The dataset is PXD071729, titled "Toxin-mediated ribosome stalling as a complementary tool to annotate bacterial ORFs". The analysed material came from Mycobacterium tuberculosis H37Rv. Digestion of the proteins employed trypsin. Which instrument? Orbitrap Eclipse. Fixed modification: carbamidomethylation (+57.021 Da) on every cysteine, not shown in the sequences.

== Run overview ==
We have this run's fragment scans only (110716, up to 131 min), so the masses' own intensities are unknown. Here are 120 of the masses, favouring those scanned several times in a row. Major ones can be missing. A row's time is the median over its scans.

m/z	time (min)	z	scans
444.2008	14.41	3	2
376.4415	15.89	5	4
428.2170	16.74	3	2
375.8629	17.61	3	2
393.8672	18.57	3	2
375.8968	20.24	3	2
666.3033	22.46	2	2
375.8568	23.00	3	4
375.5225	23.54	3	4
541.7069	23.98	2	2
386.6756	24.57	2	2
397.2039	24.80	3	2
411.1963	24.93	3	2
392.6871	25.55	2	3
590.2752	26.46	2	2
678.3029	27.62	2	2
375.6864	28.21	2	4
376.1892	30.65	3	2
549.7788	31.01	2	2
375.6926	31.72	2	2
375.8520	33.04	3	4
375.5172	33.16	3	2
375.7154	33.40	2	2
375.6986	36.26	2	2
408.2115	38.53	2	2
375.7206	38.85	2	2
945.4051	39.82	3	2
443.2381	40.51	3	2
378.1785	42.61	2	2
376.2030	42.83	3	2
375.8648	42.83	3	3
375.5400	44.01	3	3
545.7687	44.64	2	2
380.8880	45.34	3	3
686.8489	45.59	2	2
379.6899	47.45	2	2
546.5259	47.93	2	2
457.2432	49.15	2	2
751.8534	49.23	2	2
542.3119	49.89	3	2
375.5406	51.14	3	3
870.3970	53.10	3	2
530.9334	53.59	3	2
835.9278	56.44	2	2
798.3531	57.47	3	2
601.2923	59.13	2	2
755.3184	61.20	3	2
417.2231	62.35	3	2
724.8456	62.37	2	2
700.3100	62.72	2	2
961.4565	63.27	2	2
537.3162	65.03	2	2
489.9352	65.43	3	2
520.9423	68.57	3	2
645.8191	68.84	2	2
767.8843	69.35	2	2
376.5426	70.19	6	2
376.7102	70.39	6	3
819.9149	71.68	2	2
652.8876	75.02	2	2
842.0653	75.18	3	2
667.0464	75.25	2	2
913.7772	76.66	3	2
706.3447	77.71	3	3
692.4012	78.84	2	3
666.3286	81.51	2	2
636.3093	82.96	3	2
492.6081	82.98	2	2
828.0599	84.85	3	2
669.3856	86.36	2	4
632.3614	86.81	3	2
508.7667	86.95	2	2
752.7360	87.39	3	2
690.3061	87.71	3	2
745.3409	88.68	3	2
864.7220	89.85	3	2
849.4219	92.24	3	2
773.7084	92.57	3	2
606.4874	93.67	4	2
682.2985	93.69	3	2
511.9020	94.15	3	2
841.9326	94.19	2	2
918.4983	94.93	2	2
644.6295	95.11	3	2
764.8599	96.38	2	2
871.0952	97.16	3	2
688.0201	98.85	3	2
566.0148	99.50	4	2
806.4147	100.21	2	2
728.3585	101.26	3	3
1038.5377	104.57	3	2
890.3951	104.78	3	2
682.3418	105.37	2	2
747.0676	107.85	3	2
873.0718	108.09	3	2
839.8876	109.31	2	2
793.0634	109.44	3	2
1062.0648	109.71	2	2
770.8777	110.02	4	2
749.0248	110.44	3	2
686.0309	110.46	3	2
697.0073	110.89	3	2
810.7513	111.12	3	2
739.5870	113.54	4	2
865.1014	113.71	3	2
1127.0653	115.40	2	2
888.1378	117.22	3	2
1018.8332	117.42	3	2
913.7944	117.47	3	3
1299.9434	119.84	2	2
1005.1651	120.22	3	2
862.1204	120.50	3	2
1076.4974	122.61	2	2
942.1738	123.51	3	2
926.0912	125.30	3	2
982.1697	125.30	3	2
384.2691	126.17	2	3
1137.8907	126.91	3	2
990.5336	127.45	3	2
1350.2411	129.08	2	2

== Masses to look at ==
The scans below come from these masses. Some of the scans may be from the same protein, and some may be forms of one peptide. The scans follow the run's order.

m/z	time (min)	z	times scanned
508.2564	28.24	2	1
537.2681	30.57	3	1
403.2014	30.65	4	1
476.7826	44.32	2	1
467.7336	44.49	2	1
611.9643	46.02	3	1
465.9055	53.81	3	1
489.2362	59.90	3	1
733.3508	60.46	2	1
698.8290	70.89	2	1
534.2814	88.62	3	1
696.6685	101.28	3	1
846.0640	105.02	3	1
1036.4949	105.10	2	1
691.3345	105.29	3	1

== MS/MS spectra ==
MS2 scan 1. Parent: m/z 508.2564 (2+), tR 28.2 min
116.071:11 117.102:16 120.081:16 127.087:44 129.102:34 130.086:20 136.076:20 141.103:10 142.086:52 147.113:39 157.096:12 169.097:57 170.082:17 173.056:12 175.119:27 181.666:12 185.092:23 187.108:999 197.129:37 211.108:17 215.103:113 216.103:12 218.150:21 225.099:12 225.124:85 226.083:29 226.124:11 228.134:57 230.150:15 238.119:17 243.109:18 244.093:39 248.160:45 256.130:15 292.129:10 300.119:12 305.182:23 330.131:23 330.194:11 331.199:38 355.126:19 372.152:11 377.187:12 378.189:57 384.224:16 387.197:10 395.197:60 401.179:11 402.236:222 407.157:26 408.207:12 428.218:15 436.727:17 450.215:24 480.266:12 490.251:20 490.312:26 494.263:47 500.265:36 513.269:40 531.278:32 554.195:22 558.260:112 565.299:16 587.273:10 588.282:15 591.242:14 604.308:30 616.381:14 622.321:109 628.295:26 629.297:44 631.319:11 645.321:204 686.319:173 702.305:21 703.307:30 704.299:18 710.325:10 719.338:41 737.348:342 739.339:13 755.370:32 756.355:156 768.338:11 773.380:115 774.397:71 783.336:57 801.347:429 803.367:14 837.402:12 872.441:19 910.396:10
Peaks accounted for: y1 147.113 | y2 218.150 | y3 305.182 | y4 402.236 | y5 531.278 | y6 645.321 | y7 773.380 | y7^2 387.197 | y8 872.441 | y8^2 436.727 | y1-H2O 129.102 | y1-NH3 130.086 | y4-H2O 384.224 | y5-H2O 513.269 | y6-NH3 628.295 | y7-H2O 755.370 | y7-NH3 756.355 | y7-H2O^2 378.189 | y8-NH3^2 428.218 | b2-H2O 225.124 | a1 116.071 | PSA-H2O internal 238.119 | PSA internal 256.130 | QNE internal 372.152
Candidate sequences:
#1 (ac)-TVQNEPSAK: very high, 99%
Source protein: Protein Rv2204c (Rv2204c, P9WMN5)
Probable second peptide in the scan: DVDGAYM(ox)TK [z=2] - b2 215.103 | y2 248.160 | b3 330.131 | y3 395.197 | y4 558.260 | y5 629.297 | y6 686.319 | y7 801.347

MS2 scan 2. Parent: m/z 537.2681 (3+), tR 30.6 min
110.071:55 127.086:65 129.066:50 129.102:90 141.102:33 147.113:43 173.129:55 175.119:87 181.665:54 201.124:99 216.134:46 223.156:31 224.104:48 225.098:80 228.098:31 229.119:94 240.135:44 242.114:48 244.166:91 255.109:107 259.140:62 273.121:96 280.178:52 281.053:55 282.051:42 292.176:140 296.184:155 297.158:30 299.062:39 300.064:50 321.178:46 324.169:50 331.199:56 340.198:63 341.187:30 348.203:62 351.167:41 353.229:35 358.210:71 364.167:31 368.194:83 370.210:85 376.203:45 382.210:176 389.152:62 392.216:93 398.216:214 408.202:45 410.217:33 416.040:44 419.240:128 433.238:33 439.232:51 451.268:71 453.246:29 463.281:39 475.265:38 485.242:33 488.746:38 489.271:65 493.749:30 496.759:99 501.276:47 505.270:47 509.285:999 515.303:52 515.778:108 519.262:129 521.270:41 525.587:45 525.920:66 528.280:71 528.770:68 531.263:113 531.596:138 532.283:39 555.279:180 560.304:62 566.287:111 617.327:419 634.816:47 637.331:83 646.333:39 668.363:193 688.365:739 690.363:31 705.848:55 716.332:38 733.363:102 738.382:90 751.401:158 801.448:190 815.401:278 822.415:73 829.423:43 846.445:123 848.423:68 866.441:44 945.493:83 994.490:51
Peaks accounted for: y1 175.119 | y3 451.268 | y4 566.287 | y5 637.331 | y6 738.382 | y7 866.441 | y8 994.490 | y10^2 634.816 | y12^2 705.848 | y7-H2O 848.423 | y8-H2O^2 488.746 | b4-H2O 324.169 | b7-NH3^2 364.167 | precursor-H2O^3 531.263 | precursor-NH3^3 531.596 | Imm-H 110.071
Candidate sequences:
#1 QAAAHHQQTADYLR: high, 90%
Source protein: Uncharacterized protein Rv0027 (Rv0027, P9WM99)

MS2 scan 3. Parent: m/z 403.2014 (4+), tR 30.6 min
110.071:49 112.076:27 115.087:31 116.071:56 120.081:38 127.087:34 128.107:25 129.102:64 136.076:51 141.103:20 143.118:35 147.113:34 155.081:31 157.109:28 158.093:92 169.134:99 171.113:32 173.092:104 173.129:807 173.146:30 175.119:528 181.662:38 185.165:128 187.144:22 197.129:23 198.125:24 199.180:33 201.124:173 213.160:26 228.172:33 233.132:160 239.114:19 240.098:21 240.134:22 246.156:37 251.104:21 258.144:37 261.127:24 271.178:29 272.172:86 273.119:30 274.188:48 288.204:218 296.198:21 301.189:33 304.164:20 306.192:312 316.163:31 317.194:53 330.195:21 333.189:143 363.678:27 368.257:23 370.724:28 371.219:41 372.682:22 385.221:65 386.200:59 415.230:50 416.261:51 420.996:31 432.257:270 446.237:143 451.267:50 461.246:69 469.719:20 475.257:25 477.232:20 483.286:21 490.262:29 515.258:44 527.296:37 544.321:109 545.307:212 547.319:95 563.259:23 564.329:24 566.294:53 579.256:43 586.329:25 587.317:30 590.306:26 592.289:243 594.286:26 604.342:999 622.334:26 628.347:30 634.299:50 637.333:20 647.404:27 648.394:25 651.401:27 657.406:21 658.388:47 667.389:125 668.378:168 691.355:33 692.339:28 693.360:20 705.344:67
Same neutral mass as scan 2, in a different charge state and at about the same time. Shared peaks include that scan's y1, y3, y4 and y5.
Peaks accounted for: y1 175.119 | y2 288.204 | y3 451.267 | y4 566.294 | y5 637.333 | b7^2 372.682 | y1-H2O 157.109 | y1-NH3 158.093 | y2-NH3 271.178 | b7-H2O^2 363.678 | Imm-H 110.071 | Imm-Y 136.076
Candidate sequences:
#1 QAAAHHQQTADYLR: high, 90%
Source protein: Uncharacterized protein Rv0027 (Rv0027, P9WM99)
Probable second peptide in the scan: M(ox)LVEAAR [z=2] - y2 246.156 | b2 261.127 | y3 317.194 | y4 446.237 | y5 545.307 | y6 658.388

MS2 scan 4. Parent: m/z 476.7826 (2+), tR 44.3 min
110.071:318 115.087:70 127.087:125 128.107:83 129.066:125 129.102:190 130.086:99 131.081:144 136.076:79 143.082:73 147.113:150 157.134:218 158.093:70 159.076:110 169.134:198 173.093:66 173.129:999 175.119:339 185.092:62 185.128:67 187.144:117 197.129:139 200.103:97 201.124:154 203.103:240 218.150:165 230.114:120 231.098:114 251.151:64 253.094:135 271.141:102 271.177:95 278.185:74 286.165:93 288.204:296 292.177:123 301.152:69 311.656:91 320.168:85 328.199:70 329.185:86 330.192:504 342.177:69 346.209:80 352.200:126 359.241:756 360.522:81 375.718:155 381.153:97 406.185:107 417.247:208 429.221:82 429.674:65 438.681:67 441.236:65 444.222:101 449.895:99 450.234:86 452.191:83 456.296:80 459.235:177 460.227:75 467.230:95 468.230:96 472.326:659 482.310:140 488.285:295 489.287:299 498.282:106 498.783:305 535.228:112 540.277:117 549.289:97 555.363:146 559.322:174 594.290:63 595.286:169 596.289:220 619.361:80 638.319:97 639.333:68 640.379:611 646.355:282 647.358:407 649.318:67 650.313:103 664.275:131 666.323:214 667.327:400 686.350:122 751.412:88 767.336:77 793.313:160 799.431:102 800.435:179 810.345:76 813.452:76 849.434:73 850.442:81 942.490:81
Peaks accounted for: y1 175.119 | y2 288.204 | y3 359.241 | y4 456.296 | y6 640.379 | b2 185.128 | y1-NH3 158.093 | y2-NH3 271.177 | y7-NH3 751.412 | y7-H2O^2 375.718 | b7-H2O 647.358 | a2 157.134
Candidate sequences:
#1 AIQPSPALR: very high, 99%
Source protein: Probable tRNA-dihydrouridine synthase (dus, P9WNS7)
Probable second peptide in the scan: TLHDQALSAAAQAK [z=3] - y1 147.113 | y2 218.150 | y3 346.209 | b3 352.200 | y4 417.247 | y5 488.285 | y6 559.322 | b5 595.286 | y7 646.355 | b6 666.323

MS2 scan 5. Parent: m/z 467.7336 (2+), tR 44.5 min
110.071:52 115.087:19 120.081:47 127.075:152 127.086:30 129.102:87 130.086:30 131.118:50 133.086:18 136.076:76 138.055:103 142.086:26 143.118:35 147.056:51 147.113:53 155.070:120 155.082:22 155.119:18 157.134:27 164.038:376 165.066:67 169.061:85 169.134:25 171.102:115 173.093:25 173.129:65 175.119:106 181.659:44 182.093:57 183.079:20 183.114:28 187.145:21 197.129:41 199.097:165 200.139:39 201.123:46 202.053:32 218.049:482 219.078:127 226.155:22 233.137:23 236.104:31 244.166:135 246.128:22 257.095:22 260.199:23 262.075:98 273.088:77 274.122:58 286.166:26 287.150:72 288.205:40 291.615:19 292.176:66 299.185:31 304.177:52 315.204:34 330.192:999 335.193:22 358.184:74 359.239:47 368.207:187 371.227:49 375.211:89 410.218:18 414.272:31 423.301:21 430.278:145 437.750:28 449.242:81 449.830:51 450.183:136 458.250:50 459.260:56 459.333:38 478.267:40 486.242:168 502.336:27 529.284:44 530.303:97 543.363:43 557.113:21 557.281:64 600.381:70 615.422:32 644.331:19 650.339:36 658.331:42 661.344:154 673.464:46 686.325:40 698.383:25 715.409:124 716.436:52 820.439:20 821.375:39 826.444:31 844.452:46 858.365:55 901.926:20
Peaks accounted for: y1 175.119 | y5 530.303 | y6 661.344 | y7 821.375 | b2 274.122 | a2 246.128
Candidate sequences:
#1 LCMAAVNR: high, 90%
Source protein: Cytochrome P450 143 (cyp143, P9WPL3)

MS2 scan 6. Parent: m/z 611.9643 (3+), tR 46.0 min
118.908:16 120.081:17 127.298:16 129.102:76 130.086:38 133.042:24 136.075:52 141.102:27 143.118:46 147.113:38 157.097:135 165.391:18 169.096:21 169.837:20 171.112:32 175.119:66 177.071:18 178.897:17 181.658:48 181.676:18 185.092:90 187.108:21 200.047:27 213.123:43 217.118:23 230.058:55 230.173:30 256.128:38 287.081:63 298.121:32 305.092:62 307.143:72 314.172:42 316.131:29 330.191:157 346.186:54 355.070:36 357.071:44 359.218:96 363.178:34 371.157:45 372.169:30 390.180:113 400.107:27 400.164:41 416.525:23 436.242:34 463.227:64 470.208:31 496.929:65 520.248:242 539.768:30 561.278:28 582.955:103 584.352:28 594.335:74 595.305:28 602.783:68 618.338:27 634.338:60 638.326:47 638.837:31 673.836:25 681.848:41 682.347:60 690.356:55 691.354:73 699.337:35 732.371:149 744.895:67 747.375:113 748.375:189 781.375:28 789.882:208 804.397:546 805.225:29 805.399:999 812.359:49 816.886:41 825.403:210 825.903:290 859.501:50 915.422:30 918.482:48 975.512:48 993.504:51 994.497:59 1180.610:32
Peaks accounted for: y1 147.113 | y2 307.143 | y3 470.208 | y7 812.359 | y8^2 463.227 | y11^2 638.326 | y12^2 681.848 | y13^2 732.371 | y14^2 789.882 | y15^2 825.403 | y16^3 582.955 | b2 185.092 | b3 256.128 | b4 371.157 | y1-H2O 129.102 | y1-NH3 130.086 | y14-NH3^2 781.375 | y15-NH3^2 816.886 | b14-H2O^2 673.836 | a2 157.097 | Imm-C(cam) 133.042 | Imm-Y 136.075 | y12^2 iso1 682.347 | y15^2 iso1 825.903
Candidate sequences:
#1 SPADTSPRPLPSGTYCK: very high, 99%
Source protein: Mce-family protein Mce1F (mce1F, L0T2W6)

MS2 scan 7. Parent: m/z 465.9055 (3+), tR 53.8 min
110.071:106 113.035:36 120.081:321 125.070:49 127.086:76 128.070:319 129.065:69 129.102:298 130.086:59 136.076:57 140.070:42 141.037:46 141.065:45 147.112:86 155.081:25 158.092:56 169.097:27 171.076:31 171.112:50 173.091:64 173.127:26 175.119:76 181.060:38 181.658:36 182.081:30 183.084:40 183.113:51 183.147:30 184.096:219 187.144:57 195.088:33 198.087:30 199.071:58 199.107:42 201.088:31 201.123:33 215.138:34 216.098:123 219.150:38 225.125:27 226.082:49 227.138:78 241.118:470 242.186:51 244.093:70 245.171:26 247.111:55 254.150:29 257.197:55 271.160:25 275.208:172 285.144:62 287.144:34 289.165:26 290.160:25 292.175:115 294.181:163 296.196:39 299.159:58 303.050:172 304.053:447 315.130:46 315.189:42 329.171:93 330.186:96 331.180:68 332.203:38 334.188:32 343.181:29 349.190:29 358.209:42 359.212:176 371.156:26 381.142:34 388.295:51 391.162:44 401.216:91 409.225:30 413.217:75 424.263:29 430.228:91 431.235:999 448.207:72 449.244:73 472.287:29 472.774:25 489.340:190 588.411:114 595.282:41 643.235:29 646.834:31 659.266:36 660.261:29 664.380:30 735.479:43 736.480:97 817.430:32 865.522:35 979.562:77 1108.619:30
Peaks accounted for: y1 147.112 | y4 448.207 | y5 595.282 | b2 195.088 | b4 409.225 | b7 664.380 | b8^2 401.216 | y1-H2O 129.102 | y1-NH3 130.086 | Imm-H 110.071 | Imm-F 120.081
Candidate sequences:
#1 HGTLLAAHFGEDK: high, 90%
Source protein: Probable tRNA-dihydrouridine synthase (dus, P9WNS7)
Probable second peptide in the scan: TNAENEFVTIKK [z=3] - b2 216.098 | y2 275.208 | y3 388.295 | y4 489.340 | y5 588.411 | b6 659.266 | y6 735.479

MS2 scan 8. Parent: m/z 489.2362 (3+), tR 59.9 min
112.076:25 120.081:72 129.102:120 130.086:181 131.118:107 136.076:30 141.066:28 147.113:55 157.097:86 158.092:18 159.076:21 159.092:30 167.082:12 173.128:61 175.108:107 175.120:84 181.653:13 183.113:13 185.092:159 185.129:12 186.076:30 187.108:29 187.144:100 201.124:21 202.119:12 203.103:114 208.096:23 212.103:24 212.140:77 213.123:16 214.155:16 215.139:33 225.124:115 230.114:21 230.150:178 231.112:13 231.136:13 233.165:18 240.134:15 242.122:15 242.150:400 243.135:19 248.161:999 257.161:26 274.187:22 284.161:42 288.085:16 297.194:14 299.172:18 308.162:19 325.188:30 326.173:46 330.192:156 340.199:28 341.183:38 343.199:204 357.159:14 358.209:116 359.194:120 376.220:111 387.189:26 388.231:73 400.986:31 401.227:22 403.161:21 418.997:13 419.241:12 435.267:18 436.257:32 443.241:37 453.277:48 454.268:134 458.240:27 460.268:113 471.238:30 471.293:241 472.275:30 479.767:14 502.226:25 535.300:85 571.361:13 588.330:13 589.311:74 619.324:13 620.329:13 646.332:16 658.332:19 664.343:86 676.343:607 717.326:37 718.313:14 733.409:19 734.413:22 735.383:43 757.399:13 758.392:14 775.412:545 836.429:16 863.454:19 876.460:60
Peaks accounted for: y1 175.120 | y2 274.187 | y4 388.231 | y5 535.300 | y6 664.343 | y7 735.383 | y8 836.429 | b2 215.139 | b4 387.189 | y1-NH3 158.092 | y2-NH3 257.161 | y6-H2O 646.332 | y7-H2O^2 359.194 | a2 187.144 | Imm-F 120.081
Candidate sequences:
#1 TLDGDQTAEFGGVR: high, 90%
Source protein: Protein Rv2204c (Rv2204c, P9WMN5)

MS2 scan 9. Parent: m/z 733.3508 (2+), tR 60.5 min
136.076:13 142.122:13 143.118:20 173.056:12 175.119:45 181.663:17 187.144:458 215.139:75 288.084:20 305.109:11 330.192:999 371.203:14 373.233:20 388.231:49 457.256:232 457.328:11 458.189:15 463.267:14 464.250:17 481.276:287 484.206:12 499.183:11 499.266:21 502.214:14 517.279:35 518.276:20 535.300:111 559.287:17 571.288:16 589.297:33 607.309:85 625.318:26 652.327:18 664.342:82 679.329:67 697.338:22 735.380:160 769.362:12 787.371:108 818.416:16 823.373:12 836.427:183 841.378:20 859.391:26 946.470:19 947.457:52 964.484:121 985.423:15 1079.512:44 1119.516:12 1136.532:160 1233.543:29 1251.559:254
The same neutral mass as scan 8, at another charge. Recurring here: that scan's b2, y1, y4, y5, y6, y7 and y8.
Peaks accounted for: y1 175.119 | y4 388.231 | y5 535.300 | y6 664.342 | y7 735.380 | y8 836.427 | y9 964.484 | y10 1079.512 | y11 1136.532 | y12 1251.559 | b2 215.139 | b5 502.214 | y4-NH3 371.203 | y5-NH3 518.276 | y8-H2O 818.416 | y9-H2O 946.470 | y9-NH3 947.457 | y11-NH3 1119.516 | y12-H2O 1233.543 | b5-H2O 484.206 | a2 187.144 | DG internal 173.056 | DGD internal 288.084
Candidate sequences:
#1 TLDGDQTAEFGGVR: very high, 99%
Source protein: Protein Rv2204c (Rv2204c, P9WMN5)

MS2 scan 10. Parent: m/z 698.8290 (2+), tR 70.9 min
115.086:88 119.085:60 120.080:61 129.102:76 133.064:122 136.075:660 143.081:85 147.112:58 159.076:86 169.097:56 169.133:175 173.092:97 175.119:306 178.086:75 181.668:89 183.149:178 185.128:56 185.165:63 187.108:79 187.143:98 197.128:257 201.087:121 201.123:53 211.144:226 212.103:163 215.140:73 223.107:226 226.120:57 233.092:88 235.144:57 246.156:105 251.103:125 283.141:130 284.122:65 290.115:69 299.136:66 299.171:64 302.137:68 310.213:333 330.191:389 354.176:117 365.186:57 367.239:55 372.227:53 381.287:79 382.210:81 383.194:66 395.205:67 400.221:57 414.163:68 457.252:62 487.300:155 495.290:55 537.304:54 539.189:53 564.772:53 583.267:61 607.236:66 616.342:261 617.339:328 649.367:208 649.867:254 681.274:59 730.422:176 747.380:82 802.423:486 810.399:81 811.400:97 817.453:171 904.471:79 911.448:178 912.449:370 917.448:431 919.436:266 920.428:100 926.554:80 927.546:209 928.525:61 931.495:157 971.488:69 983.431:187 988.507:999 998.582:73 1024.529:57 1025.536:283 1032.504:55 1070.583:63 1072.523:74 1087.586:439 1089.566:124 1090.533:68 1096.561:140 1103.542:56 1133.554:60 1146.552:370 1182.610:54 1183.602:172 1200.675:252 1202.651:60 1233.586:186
Peaks accounted for: y1 175.119 | y2 246.156 | y4 487.300 | y5 616.342 | y6 802.423 | y7 917.448 | y10 1146.552 | y11 1233.586 | b2 251.103 | y10-H2O^2 564.772 | b2-H2O 233.092 | b3-H2O 290.115 | a2 223.107 | Imm-Y 136.075
Candidate sequences:
#1 YSGTADWEQIAR: very high, 99%
Source protein: Probable tRNA-dihydrouridine synthase (dus, P9WNS7)

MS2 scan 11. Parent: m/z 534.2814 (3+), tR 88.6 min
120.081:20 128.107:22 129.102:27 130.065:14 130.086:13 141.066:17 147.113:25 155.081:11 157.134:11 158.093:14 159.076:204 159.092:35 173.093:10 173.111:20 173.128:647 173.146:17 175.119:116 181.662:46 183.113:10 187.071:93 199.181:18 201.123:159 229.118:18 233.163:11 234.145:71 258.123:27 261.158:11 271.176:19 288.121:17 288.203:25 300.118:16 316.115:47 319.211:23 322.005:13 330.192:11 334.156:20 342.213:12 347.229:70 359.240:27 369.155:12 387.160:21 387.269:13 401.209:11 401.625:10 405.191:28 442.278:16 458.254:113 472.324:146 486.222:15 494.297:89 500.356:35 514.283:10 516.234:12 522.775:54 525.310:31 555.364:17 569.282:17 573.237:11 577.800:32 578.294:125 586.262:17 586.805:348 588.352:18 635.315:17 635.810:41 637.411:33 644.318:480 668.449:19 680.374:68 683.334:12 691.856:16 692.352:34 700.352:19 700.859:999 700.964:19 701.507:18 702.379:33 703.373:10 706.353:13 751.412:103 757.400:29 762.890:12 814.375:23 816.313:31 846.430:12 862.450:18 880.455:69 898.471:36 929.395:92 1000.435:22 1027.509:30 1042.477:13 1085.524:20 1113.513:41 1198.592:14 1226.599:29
Peaks accounted for: y1 175.119 | y2 288.203 | y3 359.240 | y4 472.324 | y6 702.379 | y8^2 458.254 | y9^2 522.775 | y10^2 586.805 | y11^2 644.318 | y12^2 700.859 | y13^2 757.400 | b2 201.123 | y1-NH3 158.093 | y2-NH3 271.176 | y3-NH3 342.213 | y8-NH3 898.471 | y9-NH3 1027.509 | y10-H2O^2 577.800 | y10-NH3^2 578.294 | y11-H2O^2 635.315 | y11-NH3^2 635.810 | y12-H2O^2 691.856 | y12-NH3^2 692.352 | b2-H2O 183.113 | a2 173.128 | EG-CO internal 159.076 | EG internal 187.071 | LD internal 229.118 | RDD internal 387.160 | LDQE internal 486.222
Candidate sequences:
#1 SLLDQEGRDDLALR: very high, 99%
Source protein: Protein Rv2204c (Rv2204c, P9WMN5)
Probable second peptide in the scan: TDALIIGPLR [z=2] - b3 288.121 | y4 442.278 | b5 514.283 | y5 555.364 | y6 668.449

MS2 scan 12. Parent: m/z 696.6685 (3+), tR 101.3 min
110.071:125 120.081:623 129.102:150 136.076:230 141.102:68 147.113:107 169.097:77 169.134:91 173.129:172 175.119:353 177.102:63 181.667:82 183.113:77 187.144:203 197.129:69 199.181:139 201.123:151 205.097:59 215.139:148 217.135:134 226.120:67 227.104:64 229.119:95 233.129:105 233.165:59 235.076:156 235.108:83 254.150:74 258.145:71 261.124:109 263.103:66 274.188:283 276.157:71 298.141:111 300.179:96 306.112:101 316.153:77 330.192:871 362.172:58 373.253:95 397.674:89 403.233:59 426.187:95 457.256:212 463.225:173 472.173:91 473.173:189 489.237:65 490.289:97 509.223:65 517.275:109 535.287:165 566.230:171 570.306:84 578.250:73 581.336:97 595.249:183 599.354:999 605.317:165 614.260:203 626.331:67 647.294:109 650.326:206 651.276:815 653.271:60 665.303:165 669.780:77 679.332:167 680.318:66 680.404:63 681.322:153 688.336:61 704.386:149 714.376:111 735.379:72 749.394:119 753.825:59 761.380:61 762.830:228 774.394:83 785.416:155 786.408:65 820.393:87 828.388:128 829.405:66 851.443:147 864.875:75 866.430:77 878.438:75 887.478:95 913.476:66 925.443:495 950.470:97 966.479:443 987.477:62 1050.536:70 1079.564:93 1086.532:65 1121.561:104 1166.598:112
Peaks accounted for: y1 147.113 | y2 276.157 | y4 490.289 | y5 605.317 | y6 704.386 | y7 851.443 | y8 966.479 | y9 1079.564 | y10 1166.598 | b2 235.076 | b3 306.112 | b5 566.230 | b6 665.303 | y1-H2O 129.102 | y2-H2O 258.145 | b6-H2O 647.294 | SID-H2O internal 298.141 | SID internal 316.153 | DFV internal 362.172 | PYVE internal 489.237 | Imm-F 120.081 | Imm-Y 136.076
Candidate sequences:
#1 M(ox)SAPYVEGASIDFVDTIEK: very high, 99%
Source protein: Protein Rv2204c (Rv2204c, P9WMN5)

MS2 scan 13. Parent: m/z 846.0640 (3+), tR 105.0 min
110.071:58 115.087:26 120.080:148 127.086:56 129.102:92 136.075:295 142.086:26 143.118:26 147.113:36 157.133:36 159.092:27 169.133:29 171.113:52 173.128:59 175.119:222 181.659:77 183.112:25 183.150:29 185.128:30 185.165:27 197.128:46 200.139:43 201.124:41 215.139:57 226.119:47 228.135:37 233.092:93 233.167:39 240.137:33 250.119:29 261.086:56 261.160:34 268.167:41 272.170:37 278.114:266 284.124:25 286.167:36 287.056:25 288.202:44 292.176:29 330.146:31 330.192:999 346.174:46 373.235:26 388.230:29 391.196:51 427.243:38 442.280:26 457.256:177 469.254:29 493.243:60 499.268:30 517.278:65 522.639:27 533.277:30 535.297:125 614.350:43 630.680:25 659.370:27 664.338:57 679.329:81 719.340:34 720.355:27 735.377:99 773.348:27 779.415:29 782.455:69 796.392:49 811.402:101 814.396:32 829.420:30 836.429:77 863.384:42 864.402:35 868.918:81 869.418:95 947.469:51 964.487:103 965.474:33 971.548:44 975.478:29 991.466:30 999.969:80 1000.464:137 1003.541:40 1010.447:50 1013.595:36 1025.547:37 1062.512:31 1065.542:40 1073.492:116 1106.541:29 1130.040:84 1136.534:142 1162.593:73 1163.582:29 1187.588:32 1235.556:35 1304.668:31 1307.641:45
Against scan 9, this peptide measures about 1070.48 Da heavier. Recurring here: scan 9's y1, y4, y5, y6, y7, y8, y9 and y11.
Peaks accounted for: y1 175.119 | y4 388.230 | y5 535.297 | y6 664.338 | y7 735.377 | y8 836.429 | y9 964.487 | y11 1136.534 | y15^2 811.402 | y16^2 868.918 | y18^2 999.969 | y19^2 1073.492 | y20^2 1130.040 | b2 278.114 | b3 391.196 | y9-NH3 947.469 | b2-NH3 261.086 | a2 250.119 | Imm-F 120.080 | Imm-Y 136.075 | y16^2 iso1 869.418 | y18^2 iso1 1000.464
Candidate sequences:
#1 YNLFFDDRTLDGDQTAEFGGVR: very high, 99%
Source protein: Protein Rv2204c (Rv2204c, P9WMN5)

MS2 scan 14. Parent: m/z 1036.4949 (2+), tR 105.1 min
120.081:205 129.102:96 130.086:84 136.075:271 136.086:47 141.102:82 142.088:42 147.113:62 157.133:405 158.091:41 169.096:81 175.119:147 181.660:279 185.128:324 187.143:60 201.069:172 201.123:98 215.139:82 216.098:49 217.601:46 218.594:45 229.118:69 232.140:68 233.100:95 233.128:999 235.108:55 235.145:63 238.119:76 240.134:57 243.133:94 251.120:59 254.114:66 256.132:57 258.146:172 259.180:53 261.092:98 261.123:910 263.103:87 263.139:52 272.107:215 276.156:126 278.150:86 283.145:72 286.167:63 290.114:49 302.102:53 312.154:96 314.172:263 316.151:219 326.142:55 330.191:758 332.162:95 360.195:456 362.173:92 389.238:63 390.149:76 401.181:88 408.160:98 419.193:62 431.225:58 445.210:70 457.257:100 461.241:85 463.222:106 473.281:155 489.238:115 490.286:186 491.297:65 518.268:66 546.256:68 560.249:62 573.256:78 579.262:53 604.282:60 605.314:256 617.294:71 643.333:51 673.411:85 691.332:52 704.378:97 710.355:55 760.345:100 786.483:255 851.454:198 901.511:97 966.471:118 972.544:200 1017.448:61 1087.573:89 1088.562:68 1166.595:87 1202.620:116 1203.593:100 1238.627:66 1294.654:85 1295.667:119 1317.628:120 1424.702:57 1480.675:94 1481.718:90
Against scan 12, this peptide measures about 16.01 Da lighter. Recurring here: that scan's y1, y2, y4, y5, y6, y7, y8 and y10.
Peaks accounted for: y1 147.113 | y2 276.156 | y3 389.238 | y4 490.286 | y5 605.314 | y6 704.378 | y7 851.454 | y8 966.471 | y10 1166.595 | y12 1294.654 | b3 290.114 | y1-H2O 129.102 | y1-NH3 130.086 | y2-H2O 258.146 | b2-H2O 201.069 | b3-H2O 272.107 | Imm-F 120.081 | Imm-Y 136.075 | y12 iso1 1295.667
Candidate sequences:
#1 MSAPYVEGASIDFVDTIEK: very high, 99%
Source protein: Protein Rv2204c (Rv2204c, P9WMN5)
Probable second peptide in the scan: ALEMFYDDDADLSIIQGR [z=2] - y1 175.119 | b2 185.128 | y2 232.140 | b3 314.172 | b4 445.210 | y4 473.281 | y7 786.483 | y8 901.511 | y9 972.544 | y10 1087.573 | y12 1317.628

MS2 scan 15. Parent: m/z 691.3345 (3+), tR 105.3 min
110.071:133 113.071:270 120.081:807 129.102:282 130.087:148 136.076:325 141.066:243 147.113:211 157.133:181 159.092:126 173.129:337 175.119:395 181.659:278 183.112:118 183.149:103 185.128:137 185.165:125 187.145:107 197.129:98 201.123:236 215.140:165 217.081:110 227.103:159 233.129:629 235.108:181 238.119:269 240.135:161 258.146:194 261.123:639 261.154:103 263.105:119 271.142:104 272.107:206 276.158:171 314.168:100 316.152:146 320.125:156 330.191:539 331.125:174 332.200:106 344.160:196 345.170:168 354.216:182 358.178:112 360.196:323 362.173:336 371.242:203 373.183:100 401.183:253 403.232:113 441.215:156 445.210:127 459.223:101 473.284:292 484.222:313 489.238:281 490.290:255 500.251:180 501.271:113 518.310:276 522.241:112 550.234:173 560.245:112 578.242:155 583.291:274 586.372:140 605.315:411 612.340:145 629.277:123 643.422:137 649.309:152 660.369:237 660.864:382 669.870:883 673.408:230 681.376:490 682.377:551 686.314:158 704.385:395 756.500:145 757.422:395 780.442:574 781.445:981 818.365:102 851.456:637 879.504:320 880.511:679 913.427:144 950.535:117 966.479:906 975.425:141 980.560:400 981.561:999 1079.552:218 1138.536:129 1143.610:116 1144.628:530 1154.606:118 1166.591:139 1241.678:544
The same neutral mass as scan 14, in a different charge state and at about the same time. The peaks in common include that scan's y1, y2, y4, y5, y6, y7, y8 and y10.
Peaks accounted for: y1 147.113 | y2 276.158 | y4 490.290 | y5 605.315 | y6 704.385 | y7 851.456 | y8 966.479 | y9 1079.552 | y10 1166.591 | b5 550.234 | b6 649.309 | y1-H2O 129.102 | y1-NH3 130.087 | y2-H2O 258.146 | b3-H2O 272.107 | b10-H2O 975.425 | a5 522.241 | SID internal 316.152 | PYV internal 360.196 | DFV internal 362.173 | PYVE internal 489.238 | Imm-F 120.081 | Imm-Y 136.076
Candidate sequences:
#1 MSAPYVEGASIDFVDTIEK: very high, 99%
Source protein: Protein Rv2204c (Rv2204c, P9WMN5)

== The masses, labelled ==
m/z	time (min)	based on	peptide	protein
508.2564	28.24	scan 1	(ac)-TVQNEPSAK	Rv2204c
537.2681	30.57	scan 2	QAAAHHQQTADYLR	Rv0027
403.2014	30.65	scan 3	QAAAHHQQTADYLR	Rv0027
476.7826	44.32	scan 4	AIQPSPALR	dus
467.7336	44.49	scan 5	LCMAAVNR	cyp143
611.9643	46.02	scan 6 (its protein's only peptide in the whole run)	SPADTSPRPLPSGTYCK	mce1F (rests on one peptide)
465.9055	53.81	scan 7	HGTLLAAHFGEDK	dus
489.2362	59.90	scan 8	TLDGDQTAEFGGVR	Rv2204c
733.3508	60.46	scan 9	TLDGDQTAEFGGVR	Rv2204c
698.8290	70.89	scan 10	YSGTADWEQIAR	dus
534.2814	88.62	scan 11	SLLDQEGRDDLALR	Rv2204c
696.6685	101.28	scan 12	M(ox)SAPYVEGASIDFVDTIEK	Rv2204c
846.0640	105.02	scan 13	YNLFFDDRTLDGDQTAEFGGVR	Rv2204c
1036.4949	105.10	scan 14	MSAPYVEGASIDFVDTIEK	Rv2204c
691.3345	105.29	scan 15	MSAPYVEGASIDFVDTIEK	Rv2204c

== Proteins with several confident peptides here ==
- Scans 1, 8, 9, 11, 12, 13, 14 and 15: 5 peptides of Protein Rv2204c (Rv2204c, P9WMN5). These scans cover residues 2-10, 26-39, 52-73 and 79-97 of its 118 residues.
- Scans 4, 7 and 10: 3 peptides of Probable tRNA-dihydrouridine synthase (dus, P9WNS7). These scans cover residues 6-14, 200-211 and 286-298 of its 389 residues.